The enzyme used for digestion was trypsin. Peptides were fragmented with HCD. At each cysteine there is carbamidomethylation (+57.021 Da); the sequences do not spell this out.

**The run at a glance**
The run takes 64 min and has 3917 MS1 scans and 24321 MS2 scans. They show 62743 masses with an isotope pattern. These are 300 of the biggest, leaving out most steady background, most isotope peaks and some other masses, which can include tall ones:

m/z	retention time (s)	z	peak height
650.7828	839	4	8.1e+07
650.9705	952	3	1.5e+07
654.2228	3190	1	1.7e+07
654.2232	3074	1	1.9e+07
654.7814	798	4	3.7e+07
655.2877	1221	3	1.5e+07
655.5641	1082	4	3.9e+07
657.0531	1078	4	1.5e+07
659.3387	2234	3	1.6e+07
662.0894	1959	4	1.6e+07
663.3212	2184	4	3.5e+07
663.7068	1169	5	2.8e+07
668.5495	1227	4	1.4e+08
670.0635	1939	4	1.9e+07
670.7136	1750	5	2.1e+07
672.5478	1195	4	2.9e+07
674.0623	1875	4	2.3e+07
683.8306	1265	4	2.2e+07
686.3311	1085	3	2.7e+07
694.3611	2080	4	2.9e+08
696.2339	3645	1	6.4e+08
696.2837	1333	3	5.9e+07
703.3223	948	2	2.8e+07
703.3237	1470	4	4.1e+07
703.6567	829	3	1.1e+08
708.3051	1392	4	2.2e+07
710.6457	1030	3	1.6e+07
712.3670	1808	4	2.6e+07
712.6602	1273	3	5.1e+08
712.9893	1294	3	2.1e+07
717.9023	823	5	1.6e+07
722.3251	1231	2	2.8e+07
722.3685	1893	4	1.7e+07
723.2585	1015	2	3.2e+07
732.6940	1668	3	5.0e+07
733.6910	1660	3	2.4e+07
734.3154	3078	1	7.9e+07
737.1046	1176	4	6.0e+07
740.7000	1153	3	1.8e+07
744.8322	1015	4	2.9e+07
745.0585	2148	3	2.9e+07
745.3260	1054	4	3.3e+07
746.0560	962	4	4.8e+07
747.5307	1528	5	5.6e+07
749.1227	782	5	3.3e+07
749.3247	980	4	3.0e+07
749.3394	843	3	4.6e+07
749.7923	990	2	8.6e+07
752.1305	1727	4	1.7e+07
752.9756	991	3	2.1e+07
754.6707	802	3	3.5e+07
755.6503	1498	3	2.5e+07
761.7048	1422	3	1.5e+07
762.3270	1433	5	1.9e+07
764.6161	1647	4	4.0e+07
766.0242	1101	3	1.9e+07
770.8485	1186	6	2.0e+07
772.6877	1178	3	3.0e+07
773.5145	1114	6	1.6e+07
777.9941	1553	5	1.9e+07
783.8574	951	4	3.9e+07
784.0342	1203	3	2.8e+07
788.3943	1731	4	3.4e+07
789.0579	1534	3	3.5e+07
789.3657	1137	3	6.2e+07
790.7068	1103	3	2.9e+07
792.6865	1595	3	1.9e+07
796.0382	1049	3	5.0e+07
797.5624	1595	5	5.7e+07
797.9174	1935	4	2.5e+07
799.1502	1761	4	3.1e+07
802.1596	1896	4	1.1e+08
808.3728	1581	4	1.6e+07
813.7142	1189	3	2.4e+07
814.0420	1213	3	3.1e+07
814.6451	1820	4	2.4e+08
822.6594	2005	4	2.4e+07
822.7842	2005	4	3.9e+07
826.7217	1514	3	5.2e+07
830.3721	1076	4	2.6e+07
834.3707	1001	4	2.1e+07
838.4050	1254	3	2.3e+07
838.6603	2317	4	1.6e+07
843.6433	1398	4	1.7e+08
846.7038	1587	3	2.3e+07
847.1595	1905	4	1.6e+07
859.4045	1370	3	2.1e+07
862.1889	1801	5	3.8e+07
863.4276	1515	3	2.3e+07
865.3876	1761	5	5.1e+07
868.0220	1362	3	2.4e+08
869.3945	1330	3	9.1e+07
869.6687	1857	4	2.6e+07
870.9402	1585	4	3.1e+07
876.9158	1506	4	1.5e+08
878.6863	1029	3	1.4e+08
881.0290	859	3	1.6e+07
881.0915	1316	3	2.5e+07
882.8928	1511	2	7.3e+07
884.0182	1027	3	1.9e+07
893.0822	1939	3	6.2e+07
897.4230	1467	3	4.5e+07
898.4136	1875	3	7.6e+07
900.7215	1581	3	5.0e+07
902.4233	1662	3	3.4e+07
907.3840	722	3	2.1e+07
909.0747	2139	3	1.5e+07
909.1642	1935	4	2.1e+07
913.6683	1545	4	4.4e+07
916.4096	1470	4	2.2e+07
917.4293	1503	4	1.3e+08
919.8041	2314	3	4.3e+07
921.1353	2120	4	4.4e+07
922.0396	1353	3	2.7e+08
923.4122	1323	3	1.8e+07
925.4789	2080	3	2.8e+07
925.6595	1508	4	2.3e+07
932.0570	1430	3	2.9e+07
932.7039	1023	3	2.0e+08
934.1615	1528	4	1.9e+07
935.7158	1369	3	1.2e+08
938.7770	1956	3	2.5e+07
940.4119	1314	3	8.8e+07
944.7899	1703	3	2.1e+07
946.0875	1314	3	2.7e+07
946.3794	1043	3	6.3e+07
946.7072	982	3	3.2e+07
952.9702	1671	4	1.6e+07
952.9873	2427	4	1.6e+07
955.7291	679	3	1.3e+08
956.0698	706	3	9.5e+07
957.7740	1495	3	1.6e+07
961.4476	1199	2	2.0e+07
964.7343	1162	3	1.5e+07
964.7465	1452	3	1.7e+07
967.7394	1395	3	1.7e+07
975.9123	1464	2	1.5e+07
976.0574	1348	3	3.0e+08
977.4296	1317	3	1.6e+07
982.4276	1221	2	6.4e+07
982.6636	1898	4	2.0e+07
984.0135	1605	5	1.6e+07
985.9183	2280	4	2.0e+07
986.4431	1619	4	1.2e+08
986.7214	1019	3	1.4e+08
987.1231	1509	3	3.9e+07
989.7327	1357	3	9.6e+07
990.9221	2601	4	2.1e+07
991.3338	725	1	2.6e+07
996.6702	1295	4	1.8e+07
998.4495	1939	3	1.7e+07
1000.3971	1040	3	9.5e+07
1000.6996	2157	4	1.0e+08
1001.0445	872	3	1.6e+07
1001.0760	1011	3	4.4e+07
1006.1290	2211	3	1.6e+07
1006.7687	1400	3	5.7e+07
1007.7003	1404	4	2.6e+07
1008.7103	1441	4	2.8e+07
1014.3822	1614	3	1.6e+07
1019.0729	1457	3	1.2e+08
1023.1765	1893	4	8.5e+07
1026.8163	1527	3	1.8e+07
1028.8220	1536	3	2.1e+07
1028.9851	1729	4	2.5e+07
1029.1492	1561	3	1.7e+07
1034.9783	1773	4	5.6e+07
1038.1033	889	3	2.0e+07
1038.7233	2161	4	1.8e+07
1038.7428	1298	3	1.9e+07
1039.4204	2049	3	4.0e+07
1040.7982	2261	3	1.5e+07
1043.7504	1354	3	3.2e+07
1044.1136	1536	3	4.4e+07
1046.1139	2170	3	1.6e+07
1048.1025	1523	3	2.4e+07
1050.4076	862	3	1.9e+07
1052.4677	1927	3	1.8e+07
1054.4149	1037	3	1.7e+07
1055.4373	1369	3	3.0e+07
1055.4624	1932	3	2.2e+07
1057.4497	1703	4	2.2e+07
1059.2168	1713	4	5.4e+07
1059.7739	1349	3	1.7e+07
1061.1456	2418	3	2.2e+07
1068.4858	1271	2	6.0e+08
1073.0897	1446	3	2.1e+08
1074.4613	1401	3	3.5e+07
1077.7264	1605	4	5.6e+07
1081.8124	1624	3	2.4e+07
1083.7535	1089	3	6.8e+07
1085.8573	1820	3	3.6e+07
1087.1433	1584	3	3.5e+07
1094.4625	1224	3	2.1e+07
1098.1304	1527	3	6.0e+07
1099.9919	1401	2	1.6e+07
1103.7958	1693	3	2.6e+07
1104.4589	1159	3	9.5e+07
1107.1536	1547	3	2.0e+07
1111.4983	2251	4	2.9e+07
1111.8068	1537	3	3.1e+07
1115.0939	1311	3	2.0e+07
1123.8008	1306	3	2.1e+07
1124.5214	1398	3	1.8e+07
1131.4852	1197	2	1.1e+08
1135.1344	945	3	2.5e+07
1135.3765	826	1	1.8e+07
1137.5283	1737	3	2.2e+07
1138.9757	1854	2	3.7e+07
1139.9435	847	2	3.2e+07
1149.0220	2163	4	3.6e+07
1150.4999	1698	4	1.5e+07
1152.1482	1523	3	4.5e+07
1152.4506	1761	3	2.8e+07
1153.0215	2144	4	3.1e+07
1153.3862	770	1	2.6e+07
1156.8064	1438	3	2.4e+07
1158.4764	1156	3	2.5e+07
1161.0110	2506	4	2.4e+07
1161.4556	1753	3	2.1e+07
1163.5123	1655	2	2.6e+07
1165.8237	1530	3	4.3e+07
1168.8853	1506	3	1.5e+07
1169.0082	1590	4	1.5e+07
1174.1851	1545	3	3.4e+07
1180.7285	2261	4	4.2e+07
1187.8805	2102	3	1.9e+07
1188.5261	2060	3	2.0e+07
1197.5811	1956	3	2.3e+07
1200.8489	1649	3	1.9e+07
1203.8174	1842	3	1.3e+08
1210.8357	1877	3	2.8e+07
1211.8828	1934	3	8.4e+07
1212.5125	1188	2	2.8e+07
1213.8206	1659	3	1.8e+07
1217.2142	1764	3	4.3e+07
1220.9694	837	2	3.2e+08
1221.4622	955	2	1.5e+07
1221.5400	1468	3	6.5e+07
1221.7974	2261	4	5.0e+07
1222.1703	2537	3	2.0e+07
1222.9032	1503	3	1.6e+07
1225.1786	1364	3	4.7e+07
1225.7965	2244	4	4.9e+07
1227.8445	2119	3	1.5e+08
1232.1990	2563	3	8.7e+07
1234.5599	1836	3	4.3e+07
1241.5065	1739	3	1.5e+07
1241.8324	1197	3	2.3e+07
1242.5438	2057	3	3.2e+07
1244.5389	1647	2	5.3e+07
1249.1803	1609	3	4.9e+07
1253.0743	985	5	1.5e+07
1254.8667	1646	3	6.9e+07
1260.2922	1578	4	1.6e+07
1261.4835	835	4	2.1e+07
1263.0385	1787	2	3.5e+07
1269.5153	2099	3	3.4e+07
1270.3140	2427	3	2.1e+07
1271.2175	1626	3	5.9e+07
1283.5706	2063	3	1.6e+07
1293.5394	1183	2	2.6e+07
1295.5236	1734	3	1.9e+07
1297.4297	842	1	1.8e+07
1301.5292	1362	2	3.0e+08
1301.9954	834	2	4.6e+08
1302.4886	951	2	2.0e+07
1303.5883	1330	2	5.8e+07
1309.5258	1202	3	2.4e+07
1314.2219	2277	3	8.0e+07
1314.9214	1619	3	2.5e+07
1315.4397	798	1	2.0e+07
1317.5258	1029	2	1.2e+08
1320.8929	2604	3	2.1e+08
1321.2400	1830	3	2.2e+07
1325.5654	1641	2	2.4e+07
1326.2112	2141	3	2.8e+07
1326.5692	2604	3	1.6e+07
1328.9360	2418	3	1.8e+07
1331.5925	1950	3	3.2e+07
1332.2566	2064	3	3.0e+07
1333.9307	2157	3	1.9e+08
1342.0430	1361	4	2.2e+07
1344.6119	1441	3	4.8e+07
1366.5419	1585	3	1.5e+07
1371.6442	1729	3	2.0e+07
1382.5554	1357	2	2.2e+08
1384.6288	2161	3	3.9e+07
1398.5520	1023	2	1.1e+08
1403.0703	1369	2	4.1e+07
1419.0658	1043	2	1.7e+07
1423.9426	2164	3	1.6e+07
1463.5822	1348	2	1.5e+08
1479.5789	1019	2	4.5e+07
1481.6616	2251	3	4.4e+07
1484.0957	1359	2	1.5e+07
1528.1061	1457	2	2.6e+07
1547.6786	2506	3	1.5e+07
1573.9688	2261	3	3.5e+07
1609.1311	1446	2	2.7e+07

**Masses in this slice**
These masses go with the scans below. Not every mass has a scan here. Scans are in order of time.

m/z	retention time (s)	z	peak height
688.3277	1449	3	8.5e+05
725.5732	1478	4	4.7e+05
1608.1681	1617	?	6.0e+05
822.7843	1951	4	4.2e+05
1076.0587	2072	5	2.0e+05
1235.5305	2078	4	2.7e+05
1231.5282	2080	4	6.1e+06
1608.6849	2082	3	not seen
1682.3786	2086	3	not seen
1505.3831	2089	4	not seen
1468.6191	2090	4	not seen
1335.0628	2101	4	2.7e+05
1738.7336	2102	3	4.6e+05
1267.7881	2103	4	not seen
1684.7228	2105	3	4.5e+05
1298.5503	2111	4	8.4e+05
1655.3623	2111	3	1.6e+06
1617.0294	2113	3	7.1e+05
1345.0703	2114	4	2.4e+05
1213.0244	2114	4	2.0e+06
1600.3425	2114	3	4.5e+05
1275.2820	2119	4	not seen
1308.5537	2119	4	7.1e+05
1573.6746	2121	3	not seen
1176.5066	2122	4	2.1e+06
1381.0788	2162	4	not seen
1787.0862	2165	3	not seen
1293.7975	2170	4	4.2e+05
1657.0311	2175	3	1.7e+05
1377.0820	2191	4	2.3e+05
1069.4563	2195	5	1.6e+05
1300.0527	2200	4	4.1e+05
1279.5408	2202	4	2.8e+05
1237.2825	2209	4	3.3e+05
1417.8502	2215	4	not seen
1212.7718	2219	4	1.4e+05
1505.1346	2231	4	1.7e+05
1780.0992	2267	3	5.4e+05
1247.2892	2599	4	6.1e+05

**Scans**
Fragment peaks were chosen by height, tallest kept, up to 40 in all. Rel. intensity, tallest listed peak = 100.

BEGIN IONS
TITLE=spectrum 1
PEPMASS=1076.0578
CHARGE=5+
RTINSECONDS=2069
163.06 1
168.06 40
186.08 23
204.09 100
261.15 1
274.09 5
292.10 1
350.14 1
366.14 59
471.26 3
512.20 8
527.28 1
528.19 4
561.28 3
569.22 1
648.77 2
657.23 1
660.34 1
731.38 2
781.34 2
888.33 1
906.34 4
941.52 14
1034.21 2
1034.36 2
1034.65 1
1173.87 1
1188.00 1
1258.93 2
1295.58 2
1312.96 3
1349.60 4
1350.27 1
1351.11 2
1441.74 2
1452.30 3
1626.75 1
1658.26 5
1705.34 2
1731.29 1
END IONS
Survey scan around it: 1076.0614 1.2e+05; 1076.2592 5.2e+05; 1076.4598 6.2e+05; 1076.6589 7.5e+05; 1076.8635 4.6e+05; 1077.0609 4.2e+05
Annotation: no ion series assigned
Leading candidate: no confident match

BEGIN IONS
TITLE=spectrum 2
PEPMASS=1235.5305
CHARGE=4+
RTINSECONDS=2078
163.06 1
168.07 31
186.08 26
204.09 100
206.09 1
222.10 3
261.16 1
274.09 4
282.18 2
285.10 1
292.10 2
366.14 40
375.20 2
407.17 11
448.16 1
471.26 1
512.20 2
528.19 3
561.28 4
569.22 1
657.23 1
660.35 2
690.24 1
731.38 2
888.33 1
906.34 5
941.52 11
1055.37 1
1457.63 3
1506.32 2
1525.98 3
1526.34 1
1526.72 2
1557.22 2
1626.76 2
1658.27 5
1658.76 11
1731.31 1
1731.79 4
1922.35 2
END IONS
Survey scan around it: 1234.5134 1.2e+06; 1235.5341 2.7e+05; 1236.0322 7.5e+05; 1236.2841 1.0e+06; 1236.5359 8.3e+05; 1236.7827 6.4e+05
Annotation: no ion series assigned
Leading candidate: no reliable match

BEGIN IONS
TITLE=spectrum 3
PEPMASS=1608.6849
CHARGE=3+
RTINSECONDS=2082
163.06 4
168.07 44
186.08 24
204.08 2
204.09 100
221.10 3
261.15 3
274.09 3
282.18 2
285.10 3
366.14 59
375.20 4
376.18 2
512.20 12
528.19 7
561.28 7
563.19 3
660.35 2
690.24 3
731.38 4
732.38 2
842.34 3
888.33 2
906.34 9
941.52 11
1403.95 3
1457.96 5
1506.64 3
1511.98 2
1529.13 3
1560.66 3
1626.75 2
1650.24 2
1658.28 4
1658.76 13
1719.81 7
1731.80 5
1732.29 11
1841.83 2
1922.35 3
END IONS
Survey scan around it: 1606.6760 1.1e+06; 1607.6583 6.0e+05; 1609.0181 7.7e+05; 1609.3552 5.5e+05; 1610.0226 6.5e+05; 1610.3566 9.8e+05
Annotation: no ion series assigned
Leading candidate: unassigned

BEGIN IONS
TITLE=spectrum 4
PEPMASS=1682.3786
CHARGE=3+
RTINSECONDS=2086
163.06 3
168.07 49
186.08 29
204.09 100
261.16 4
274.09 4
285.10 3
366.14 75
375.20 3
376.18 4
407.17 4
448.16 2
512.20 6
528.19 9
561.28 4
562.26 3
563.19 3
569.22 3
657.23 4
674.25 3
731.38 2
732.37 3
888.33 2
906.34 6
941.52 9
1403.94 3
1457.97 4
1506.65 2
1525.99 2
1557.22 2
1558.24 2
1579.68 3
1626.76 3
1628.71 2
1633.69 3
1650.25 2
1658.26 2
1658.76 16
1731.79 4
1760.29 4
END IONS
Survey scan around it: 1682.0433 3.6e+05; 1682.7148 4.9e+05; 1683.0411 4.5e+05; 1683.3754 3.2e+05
Annotation: no ion series assigned
Leading candidate: no confident match

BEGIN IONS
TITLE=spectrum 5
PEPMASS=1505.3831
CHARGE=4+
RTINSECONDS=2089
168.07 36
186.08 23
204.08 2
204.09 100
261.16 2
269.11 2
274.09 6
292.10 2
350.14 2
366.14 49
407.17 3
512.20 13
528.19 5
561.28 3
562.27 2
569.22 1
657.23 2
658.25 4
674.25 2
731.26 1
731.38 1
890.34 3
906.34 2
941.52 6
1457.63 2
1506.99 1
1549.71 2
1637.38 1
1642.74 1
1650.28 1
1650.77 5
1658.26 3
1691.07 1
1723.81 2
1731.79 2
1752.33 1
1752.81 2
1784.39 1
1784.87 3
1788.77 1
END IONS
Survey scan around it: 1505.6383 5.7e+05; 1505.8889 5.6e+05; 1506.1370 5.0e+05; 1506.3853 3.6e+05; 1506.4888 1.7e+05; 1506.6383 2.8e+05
Annotation: no ion series assigned
Leading candidate: unknown

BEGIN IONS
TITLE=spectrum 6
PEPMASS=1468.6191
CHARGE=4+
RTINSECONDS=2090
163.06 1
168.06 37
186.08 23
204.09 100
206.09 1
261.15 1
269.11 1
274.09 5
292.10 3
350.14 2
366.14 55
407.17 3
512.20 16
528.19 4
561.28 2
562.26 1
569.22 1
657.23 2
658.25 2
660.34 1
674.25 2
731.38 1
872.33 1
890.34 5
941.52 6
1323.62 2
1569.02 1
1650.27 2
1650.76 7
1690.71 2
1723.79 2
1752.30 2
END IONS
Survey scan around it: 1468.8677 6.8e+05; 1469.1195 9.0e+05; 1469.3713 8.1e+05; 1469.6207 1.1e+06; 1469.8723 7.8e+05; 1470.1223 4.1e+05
Annotation: no ion series assigned
Leading candidate: none found

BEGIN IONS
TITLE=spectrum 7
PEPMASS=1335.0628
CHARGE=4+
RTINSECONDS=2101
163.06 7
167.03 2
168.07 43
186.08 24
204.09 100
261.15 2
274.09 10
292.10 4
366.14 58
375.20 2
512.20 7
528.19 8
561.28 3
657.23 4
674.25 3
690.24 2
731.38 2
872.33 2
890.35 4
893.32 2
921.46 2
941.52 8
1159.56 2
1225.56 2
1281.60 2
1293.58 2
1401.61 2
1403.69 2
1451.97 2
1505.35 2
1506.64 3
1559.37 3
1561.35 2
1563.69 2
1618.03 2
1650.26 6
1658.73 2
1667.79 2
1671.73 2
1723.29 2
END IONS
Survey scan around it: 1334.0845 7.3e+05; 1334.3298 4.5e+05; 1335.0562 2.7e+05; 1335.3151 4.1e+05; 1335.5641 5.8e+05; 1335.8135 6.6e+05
Annotation: 261.15 [y3 +GGK], 375.20 [y4 +N], 561.28 [y5 +W], 731.38 [y7 +AV], 941.52 [y9 +PI], 890.35 [b7], 1159.56 [y21-NH3++], 872.33 [b7-H2O], 168.07 [HexNAc-2H2O], 186.08 [HexNAc-H2O], 204.09 [HexNAc], 366.14 [HexHexNAc], 512.20 [HexHexNAcFuc], 528.19 [Hex2HexNAc], 1650.26 [Y1++], 1723.29 [Y1+Fuc++]
Leading candidate: MHYDQSQPPYYNVTAM(+15.99)NVPIAVWNGGK carrying about 2239 Da of N-glycan of unsettled composition, taking the precursor as the M+2 isotope peak (probable, 90%)

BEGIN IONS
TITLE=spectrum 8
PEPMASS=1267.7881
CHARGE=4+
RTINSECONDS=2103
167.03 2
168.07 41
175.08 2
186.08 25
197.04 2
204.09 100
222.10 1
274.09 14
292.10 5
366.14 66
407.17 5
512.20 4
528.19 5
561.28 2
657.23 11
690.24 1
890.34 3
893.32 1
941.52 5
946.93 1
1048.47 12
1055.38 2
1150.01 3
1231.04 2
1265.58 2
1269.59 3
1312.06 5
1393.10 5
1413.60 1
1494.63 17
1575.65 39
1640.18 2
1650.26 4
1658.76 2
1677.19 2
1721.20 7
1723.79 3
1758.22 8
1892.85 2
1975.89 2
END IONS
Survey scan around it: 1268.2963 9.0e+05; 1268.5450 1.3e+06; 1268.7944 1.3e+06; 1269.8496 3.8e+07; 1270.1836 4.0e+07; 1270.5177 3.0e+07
Annotation: no ion series assigned
Leading candidate: unknown

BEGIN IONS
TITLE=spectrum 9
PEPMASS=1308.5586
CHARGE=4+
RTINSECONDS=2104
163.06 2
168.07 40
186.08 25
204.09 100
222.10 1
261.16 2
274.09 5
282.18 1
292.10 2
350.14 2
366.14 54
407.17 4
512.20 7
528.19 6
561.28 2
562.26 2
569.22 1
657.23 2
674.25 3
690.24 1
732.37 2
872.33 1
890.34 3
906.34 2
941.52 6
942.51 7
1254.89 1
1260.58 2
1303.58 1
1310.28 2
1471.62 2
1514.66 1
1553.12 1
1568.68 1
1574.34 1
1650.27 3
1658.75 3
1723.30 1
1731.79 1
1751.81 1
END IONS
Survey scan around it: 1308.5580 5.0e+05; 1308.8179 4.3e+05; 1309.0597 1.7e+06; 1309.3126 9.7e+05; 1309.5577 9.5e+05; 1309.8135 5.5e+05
Annotation: no ion series assigned
Leading candidate: none found

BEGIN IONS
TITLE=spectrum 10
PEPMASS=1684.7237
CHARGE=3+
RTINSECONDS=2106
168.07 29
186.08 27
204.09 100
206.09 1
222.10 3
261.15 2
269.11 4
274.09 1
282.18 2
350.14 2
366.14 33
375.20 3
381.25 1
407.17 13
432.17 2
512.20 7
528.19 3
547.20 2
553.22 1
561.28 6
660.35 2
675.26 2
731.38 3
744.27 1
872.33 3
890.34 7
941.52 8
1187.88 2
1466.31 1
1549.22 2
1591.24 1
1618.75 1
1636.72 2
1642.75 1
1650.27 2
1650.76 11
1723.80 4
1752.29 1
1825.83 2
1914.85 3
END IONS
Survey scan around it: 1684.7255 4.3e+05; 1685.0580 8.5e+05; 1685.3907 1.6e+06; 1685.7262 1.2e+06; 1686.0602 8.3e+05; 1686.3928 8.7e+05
Annotation: no ion series assigned
Leading candidate: no peptide assigned

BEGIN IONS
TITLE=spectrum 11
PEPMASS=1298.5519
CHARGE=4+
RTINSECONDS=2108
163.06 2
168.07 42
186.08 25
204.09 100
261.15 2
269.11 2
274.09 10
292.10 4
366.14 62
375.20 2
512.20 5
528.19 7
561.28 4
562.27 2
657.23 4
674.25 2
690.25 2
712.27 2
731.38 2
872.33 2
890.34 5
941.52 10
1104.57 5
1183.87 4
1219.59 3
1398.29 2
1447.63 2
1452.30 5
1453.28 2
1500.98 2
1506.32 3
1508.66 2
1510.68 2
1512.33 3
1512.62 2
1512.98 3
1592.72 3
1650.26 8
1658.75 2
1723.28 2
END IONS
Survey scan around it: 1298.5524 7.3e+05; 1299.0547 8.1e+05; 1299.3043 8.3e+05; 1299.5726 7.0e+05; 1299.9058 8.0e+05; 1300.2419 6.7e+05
Annotation: 261.15 [y3 +GGK], 375.20 [y4 +N], 561.28 [y5 +W], 731.38 [y7 +AV], 941.52 [y9 +PI], 269.11 [b2 +MH], 890.34 [b7], 872.33 [b7-H2O], 168.07 [HexNAc-2H2O], 186.08 [HexNAc-H2O], 204.09 [HexNAc], 366.14 [HexHexNAc], 512.20 [HexHexNAcFuc], 528.19 [Hex2HexNAc], 1650.26 [Y1++], 1723.28 [Y1+Fuc++]
Leading candidate: MHYDQSQPPYYNVTAM(+15.99)NVPIAVWNGGK with an N-glycan of about 2093 Da, composition not settled, taking the precursor as the M+2 isotope peak (probable, 90%)

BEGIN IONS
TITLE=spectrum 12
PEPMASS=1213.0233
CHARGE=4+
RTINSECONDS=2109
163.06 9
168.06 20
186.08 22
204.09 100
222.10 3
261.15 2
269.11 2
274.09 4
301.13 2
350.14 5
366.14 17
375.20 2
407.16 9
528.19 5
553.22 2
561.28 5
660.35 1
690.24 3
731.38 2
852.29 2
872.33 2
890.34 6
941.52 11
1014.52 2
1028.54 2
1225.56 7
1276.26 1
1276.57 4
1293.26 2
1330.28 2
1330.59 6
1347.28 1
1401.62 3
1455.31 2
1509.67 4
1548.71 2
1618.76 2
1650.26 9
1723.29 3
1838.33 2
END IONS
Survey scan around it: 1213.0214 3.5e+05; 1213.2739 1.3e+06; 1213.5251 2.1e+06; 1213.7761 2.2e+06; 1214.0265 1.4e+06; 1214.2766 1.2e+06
Annotation: 261.15 [y3 +GGK], 375.20 [y4 +N], 561.28 [y5 +W], 660.35 [y6 +V], 731.38 [y7 +A], 941.52 [y9 +PI], 269.11 [b2 +MH], 890.34 [b7], 872.33 [b7-H2O], 168.06 [HexNAc-2H2O], 186.08 [HexNAc-H2O], 204.09 [HexNAc], 366.14 [HexHexNAc], 528.19 [Hex2HexNAc], 1548.71 [Y0++], 1650.26 [Y1++], 1723.29 [Y1+Fuc++], 301.13 [internal HY]
Leading candidate: MHYDQSQPPYYNVTAM(+15.99)NVPIAVWNGGK carrying about 1753 Da of N-glycan of unsettled composition (probable, 90%)

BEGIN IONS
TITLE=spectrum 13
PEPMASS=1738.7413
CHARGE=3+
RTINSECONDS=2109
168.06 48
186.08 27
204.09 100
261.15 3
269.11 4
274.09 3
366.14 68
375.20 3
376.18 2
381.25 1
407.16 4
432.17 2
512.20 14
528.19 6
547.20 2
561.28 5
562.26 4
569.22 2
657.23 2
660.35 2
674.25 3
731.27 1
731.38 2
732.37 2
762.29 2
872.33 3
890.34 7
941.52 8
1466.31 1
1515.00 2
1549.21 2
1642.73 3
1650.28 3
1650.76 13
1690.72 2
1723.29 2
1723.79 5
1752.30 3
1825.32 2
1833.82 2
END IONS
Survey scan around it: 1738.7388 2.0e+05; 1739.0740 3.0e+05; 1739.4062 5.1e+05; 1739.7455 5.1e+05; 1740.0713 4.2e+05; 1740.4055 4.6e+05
Annotation: no ion series assigned
Leading candidate: not identified

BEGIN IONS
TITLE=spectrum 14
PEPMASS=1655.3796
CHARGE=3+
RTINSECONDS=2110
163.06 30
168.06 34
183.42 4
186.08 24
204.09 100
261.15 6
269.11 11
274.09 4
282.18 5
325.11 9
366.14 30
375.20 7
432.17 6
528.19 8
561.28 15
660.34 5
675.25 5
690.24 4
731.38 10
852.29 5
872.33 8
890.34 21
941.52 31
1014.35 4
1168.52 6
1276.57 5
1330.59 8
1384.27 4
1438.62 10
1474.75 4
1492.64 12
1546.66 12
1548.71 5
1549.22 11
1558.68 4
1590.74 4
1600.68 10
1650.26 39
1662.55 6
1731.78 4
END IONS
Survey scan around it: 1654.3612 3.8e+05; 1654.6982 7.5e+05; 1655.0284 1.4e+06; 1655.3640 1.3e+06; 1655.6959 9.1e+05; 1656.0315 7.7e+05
Annotation: 261.15 [y3 +GGK], 375.20 [y4 +N], 561.28 [y5 +W], 660.34 [y6 +V], 731.38 [y7 +A], 941.52 [y9 +PI], 269.11 [b2 +MH], 432.17 [b3 +Y], 675.25 [b5 +DQ], 890.34 [b7 +SQ], 872.33 [b7-H2O], 168.06 [HexNAc-2H2O], 186.08 [HexNAc-H2O], 204.09 [HexNAc], 366.14 [HexHexNAc], 528.19 [Hex2HexNAc], 1548.71 [Y0++], 1650.26 [Y1++], 282.18 [internal PIA], 1549.22 [Y0++ isotope]
Leading candidate: MHYDQSQPPYYNVTAM(+15.99)NVPIAVWNGGK with an N-glycan of about 1867 Da, composition not settled, taking the precursor as the M+1 isotope peak (probable, 90%)

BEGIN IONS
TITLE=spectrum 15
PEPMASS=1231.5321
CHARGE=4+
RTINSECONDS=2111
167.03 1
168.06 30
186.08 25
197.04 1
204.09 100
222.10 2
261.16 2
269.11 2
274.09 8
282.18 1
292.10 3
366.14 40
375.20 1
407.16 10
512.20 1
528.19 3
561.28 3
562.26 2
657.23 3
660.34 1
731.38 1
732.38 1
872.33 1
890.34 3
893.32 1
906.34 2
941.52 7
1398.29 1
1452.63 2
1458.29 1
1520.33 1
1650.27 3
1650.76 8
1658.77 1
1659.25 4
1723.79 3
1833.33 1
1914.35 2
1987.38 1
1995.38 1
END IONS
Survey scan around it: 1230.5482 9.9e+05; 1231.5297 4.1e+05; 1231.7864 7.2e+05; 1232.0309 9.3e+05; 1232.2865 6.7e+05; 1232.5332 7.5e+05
Annotation: no ion series assigned
Leading candidate: unidentified

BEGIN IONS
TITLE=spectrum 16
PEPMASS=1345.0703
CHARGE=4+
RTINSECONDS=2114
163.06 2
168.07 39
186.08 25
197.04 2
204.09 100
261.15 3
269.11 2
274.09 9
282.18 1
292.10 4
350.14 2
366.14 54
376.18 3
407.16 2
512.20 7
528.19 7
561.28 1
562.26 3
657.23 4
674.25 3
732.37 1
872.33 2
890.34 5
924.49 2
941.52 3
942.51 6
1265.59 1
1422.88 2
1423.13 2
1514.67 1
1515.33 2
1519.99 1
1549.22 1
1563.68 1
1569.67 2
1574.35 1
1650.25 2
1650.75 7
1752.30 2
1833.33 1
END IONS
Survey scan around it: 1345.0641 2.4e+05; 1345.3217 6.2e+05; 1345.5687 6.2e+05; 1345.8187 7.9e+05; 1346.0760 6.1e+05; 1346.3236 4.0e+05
Annotation: no ion series assigned
Leading candidate: no peptide assigned

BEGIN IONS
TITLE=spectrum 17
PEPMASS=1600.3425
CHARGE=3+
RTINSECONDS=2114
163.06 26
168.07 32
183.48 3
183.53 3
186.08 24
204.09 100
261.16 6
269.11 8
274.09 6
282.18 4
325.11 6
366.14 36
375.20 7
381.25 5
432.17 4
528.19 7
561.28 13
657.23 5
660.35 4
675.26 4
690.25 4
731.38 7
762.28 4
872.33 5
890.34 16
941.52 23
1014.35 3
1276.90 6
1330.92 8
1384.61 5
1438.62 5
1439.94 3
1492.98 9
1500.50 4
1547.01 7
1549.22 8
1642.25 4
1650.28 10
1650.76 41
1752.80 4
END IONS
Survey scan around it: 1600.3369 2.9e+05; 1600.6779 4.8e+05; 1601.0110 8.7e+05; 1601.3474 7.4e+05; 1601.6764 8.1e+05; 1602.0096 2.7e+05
Annotation: no ion series assigned
Leading candidate: unidentified

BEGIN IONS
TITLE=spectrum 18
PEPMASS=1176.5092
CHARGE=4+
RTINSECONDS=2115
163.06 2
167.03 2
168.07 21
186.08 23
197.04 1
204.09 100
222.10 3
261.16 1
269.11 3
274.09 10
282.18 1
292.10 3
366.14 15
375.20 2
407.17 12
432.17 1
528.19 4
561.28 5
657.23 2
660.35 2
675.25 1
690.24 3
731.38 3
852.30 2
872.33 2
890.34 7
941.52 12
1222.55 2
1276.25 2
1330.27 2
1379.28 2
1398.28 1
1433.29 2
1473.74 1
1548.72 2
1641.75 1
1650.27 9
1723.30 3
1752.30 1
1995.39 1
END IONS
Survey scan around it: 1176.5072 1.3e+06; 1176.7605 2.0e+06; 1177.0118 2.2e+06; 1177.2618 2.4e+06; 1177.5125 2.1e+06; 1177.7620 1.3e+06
Annotation: 261.16 [y3 +GGK], 375.20 [y4 +N], 561.28 [y5 +W], 660.35 [y6 +V], 731.38 [y7 +A], 941.52 [y9 +PI], 1473.74 [y14], 269.11 [b2 +MH], 432.17 [b3 +Y], 675.25 [b5 +DQ], 890.34 [b7 +SQ], 872.33 [b7-H2O], 168.07 [HexNAc-2H2O], 186.08 [HexNAc-H2O], 204.09 [HexNAc], 366.14 [HexHexNAc], 528.19 [Hex2HexNAc], 1276.25 [Y4+++], 1548.72 [Y0++], 1650.27 [Y1++], 1723.30 [Y1+Fuc++], 282.18 [internal PIA]
Leading candidate: MHYDQSQPPYYNVTAM(+15.99)NVPIAVWNGGK with an N-glycan of about 1607 Da, composition not settled (probable, 90%)

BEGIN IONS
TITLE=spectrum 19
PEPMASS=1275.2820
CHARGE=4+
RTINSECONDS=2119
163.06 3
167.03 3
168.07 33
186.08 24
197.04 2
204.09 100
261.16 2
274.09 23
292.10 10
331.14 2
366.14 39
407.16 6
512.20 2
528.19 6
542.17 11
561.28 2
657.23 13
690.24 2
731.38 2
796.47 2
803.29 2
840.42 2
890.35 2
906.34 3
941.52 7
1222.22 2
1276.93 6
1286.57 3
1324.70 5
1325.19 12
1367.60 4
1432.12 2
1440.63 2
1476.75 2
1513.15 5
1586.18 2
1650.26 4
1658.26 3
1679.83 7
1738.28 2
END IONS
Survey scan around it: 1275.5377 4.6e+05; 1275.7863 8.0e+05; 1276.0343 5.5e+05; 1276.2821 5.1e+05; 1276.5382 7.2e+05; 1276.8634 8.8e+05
Annotation: no ion series assigned
Leading candidate: no peptide assigned

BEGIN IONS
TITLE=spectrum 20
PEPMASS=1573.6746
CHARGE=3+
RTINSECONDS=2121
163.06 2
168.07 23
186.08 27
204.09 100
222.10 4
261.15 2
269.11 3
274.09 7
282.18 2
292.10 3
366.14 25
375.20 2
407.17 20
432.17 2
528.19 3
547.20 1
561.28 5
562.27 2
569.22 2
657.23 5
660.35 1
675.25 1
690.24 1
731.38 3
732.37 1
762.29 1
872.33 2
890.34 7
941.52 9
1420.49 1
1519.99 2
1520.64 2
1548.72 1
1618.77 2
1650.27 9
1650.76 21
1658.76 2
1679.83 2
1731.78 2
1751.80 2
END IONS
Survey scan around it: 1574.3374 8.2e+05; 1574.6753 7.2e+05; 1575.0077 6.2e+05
Annotation: 261.15 [y3 +GGK], 375.20 [y4 +N], 561.28 [y5 +W], 660.35 [y6 +V], 731.38 [y7 +A], 941.52 [y9 +PI], 269.11 [b2 +MH], 432.17 [b3 +Y], 547.20 [b4 +D], 675.25 [b5 +Q], 762.29 [b6 +S], 890.34 [b7 +Q], 872.33 [b7-H2O], 168.07 [HexNAc-2H2O], 186.08 [HexNAc-H2O], 204.09 [HexNAc], 366.14 [HexHexNAc], 528.19 [Hex2HexNAc], 1548.72 [Y0++], 1650.27 [Y1++], 1751.80 [Y2++], 282.18 [internal PIA], 1650.76 [Y1++ isotope]
Leading candidate: MHYDQSQPPYYNVTAM(+15.99)NVPIAVWNGGK with an N-glycan of about 1623 Da, composition not settled (probable, 90%)

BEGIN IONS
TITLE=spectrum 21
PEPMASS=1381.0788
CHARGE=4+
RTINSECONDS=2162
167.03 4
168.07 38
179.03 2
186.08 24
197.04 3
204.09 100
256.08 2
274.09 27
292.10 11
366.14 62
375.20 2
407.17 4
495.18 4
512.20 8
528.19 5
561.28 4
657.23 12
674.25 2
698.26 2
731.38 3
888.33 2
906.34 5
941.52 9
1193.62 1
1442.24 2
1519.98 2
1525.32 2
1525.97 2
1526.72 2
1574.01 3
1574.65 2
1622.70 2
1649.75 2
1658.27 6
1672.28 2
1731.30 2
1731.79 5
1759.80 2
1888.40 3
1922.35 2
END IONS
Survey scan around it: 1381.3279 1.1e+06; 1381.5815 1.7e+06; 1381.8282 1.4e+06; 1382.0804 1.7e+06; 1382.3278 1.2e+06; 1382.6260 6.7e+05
Annotation: no ion series assigned
Leading candidate: unidentified

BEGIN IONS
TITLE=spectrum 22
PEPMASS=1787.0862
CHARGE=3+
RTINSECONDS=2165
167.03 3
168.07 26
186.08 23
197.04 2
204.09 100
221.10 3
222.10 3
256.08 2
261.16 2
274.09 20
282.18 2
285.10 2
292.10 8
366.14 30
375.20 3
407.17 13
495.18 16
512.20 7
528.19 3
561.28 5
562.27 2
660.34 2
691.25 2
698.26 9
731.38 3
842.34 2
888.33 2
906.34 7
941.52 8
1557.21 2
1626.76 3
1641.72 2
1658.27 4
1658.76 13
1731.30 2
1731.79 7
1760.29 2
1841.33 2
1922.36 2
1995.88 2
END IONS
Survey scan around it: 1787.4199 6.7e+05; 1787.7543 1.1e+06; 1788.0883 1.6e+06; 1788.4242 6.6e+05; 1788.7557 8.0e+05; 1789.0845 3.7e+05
Annotation: no ion series assigned
Leading candidate: no confident match

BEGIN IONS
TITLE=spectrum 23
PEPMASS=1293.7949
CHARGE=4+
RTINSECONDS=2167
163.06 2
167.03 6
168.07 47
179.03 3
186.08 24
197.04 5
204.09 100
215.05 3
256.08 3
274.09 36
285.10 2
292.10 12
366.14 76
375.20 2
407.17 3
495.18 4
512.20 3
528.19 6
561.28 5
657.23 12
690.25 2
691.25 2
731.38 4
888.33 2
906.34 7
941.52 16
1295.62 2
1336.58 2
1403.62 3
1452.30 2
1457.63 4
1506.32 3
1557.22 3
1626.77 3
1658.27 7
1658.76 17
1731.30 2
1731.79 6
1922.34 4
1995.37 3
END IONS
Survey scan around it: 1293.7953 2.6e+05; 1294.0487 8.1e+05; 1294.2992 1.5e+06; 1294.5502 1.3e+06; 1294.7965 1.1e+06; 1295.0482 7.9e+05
Annotation: no ion series assigned
Leading candidate: no confident match

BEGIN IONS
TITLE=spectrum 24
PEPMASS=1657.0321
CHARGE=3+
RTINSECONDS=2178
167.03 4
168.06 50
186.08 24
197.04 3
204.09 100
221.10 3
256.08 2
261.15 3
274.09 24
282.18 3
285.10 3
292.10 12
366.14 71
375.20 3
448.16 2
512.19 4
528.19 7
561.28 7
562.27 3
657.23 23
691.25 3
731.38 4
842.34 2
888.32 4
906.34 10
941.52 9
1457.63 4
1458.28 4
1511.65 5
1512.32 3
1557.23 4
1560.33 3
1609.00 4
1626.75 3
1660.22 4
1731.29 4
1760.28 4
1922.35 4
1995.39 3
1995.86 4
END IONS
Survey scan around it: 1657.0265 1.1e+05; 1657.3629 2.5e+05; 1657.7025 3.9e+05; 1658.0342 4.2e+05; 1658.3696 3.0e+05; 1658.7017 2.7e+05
Annotation: no ion series assigned
Leading candidate: unknown

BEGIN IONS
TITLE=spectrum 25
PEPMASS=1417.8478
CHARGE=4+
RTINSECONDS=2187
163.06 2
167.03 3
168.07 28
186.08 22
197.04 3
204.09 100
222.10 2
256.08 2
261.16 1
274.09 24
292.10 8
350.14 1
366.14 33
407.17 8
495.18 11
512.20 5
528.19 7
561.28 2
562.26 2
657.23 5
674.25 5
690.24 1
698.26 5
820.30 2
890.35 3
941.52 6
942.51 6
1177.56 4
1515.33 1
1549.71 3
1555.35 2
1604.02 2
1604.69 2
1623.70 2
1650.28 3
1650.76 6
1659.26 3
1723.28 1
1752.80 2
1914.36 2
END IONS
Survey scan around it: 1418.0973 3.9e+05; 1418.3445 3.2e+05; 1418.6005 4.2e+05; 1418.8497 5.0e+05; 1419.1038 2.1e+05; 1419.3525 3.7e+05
Annotation: no ion series assigned
Leading candidate: not identified

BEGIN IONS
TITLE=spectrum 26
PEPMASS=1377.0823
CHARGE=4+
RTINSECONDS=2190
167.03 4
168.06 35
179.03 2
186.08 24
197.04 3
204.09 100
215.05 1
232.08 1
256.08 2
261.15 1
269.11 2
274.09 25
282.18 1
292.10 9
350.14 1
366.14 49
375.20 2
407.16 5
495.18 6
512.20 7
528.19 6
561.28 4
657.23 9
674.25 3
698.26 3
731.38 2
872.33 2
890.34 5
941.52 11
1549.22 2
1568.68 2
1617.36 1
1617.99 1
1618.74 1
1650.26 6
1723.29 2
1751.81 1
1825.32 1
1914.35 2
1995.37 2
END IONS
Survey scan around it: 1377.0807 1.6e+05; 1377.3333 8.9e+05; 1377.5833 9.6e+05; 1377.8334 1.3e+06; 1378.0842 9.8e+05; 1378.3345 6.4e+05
Annotation: 261.15 [y3 +GGK], 375.20 [y4 +N], 561.28 [y5 +W], 731.38 [y7 +AV], 941.52 [y9 +PI], 269.11 [b2 +MH], 890.34 [b7], 872.33 [b7-H2O], 168.06 [HexNAc-2H2O], 186.08 [HexNAc-H2O], 204.09 [HexNAc], 274.09 [NeuAc-H2O], 292.10 [NeuAc], 366.14 [HexHexNAc], 512.20 [HexHexNAcFuc], 528.19 [Hex2HexNAc], 657.23 [HexHexNAcNeuAc], 1650.26 [Y1++], 1723.29 [Y1+Fuc++], 1751.81 [Y2++], 282.18 [internal PIA]
Leading candidate: MHYDQSQPPYYNVTAM(+15.99)NVPIAVWNGGK carrying about 2409 Da of N-glycan of unsettled composition (probable, 90%)

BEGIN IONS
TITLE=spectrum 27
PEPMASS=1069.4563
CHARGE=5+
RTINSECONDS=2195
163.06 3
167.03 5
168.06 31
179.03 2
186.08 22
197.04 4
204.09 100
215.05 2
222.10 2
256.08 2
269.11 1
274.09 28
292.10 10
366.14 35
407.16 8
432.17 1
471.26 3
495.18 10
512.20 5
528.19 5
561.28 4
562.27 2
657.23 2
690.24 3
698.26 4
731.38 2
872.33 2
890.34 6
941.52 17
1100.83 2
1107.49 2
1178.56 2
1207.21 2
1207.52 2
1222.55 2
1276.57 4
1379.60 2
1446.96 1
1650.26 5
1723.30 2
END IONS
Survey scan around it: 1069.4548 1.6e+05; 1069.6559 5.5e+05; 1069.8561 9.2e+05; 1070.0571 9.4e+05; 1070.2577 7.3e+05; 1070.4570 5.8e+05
Annotation: 561.28 [y5], 731.38 [y7 +AV], 941.52 [y9 +PI], 471.26 [y9++], 269.11 [b2 +MH], 432.17 [b3 +Y], 890.34 [b7], 872.33 [b7-H2O], 168.06 [HexNAc-2H2O], 186.08 [HexNAc-H2O], 204.09 [HexNAc], 274.09 [NeuAc-H2O], 292.10 [NeuAc], 366.14 [HexHexNAc], 512.20 [HexHexNAcFuc], 528.19 [Hex2HexNAc], 657.23 [HexHexNAcNeuAc], 1650.26 [Y1++], 1723.30 [Y1+Fuc++]
Leading candidate: MHYDQSQPPYYNVTAM(+15.99)NVPIAVWNGGK with an N-glycan of about 2247 Da, composition not settled (probable, 90%)

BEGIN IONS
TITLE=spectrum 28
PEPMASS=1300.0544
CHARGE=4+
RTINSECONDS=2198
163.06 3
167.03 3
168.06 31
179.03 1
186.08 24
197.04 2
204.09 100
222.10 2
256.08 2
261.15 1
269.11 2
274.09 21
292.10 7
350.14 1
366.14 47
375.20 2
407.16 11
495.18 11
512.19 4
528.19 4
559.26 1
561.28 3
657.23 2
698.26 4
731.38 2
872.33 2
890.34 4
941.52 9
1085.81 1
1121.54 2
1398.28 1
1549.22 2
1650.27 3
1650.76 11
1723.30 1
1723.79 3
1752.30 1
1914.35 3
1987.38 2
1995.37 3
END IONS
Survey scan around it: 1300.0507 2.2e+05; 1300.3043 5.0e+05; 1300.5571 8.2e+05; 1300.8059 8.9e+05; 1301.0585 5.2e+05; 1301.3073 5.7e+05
Annotation: no ion series assigned
Leading candidate: unassigned

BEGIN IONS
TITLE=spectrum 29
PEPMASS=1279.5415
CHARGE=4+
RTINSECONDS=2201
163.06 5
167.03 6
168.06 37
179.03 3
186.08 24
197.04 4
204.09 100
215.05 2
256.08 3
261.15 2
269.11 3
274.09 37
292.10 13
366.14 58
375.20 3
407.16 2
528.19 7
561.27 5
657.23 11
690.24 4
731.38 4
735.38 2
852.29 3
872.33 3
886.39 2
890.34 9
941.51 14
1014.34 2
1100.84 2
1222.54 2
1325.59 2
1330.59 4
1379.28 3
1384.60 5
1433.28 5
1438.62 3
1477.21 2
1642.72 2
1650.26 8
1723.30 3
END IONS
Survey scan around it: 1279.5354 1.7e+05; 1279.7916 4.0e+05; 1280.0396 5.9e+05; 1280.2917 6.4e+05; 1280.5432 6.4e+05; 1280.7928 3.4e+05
Annotation: no ion series assigned
Leading candidate: not identified

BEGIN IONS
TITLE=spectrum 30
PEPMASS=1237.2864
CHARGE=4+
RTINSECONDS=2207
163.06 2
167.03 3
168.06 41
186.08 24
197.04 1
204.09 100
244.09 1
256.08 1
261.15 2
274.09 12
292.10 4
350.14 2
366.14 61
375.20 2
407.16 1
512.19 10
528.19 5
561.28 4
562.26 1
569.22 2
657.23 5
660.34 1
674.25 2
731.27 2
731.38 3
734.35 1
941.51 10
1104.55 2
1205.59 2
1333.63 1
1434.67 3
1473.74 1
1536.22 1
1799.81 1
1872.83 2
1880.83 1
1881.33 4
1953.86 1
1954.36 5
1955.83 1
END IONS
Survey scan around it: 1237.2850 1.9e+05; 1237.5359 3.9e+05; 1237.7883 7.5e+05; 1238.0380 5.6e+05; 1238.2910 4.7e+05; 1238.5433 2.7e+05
Annotation: no ion series assigned
Leading candidate: no peptide assigned

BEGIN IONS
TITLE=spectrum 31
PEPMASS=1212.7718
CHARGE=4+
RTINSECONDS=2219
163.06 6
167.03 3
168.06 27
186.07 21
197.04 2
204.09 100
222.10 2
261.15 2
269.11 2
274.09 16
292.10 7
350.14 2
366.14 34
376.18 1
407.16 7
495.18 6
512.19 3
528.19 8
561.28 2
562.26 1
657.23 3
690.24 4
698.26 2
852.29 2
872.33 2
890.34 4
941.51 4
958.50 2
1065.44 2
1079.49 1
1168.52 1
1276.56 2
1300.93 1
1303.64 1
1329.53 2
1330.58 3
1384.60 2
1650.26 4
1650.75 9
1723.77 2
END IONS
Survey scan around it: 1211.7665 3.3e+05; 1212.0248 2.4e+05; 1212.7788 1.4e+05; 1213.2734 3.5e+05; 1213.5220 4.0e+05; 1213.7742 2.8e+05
Annotation: no ion series assigned
Leading candidate: not identified

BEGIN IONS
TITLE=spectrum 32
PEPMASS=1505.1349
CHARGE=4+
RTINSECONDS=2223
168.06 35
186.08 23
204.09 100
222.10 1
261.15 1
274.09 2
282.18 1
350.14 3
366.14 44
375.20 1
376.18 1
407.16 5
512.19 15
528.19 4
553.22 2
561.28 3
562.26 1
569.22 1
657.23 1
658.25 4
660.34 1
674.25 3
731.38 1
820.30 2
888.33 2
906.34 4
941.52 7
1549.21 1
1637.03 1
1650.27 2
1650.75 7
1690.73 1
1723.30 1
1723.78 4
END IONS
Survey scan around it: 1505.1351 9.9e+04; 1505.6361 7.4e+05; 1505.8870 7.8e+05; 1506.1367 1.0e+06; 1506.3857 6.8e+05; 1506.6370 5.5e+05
Annotation: no ion series assigned
Leading candidate: unidentified

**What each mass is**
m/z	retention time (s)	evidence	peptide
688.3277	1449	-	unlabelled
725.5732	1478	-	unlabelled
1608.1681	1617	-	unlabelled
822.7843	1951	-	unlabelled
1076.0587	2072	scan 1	unlabelled
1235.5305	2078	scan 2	unlabelled
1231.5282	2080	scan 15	unlabelled
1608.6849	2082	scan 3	unlabelled
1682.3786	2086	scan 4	unlabelled
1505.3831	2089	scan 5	unlabelled
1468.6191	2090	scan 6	unlabelled
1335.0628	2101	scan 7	MHYDQSQPPYYNVTAM(+15.99)NVPIAVWNGGK, glycosylated (about 2239 Da of glycan, composition uncertain), taking the precursor as the M+2 isotope peak
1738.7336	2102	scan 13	unlabelled
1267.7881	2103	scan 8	unlabelled
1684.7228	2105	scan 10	unlabelled
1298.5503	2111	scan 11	MHYDQSQPPYYNVTAM(+15.99)NVPIAVWNGGK plus an N-glycan near 2093 Da; its composition is open, taking the precursor as the M+2 isotope peak
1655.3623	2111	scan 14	MHYDQSQPPYYNVTAM(+15.99)NVPIAVWNGGK with an N-glycan of about 1867 Da, composition not settled, taking the precursor as the M+1 isotope peak
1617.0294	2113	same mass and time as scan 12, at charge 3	MHYDQSQPPYYNVTAM(+15.99)NVPIAVWNGGK, glycosylated (about 1753 Da of glycan, composition uncertain)
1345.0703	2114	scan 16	unlabelled
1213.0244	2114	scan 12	MHYDQSQPPYYNVTAM(+15.99)NVPIAVWNGGK with an N-glycan of about 1753 Da, composition not settled
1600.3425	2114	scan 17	unlabelled
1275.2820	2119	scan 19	unlabelled
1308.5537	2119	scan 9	unlabelled
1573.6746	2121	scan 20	MHYDQSQPPYYNVTAM(+15.99)NVPIAVWNGGK with an N-glycan of about 1623 Da, composition not settled
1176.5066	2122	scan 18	MHYDQSQPPYYNVTAM(+15.99)NVPIAVWNGGK carrying about 1607 Da of N-glycan of unsettled composition
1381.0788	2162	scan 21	unlabelled
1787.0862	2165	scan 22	unlabelled
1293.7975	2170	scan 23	unlabelled
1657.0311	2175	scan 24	unlabelled
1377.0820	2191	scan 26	MHYDQSQPPYYNVTAM(+15.99)NVPIAVWNGGK carrying about 2409 Da of N-glycan of unsettled composition
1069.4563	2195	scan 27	MHYDQSQPPYYNVTAM(+15.99)NVPIAVWNGGK with an N-glycan of about 2247 Da, composition not settled
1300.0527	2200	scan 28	unlabelled
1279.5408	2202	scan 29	unlabelled
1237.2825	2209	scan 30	unlabelled
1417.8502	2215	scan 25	unlabelled
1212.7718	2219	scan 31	unlabelled
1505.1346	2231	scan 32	unlabelled
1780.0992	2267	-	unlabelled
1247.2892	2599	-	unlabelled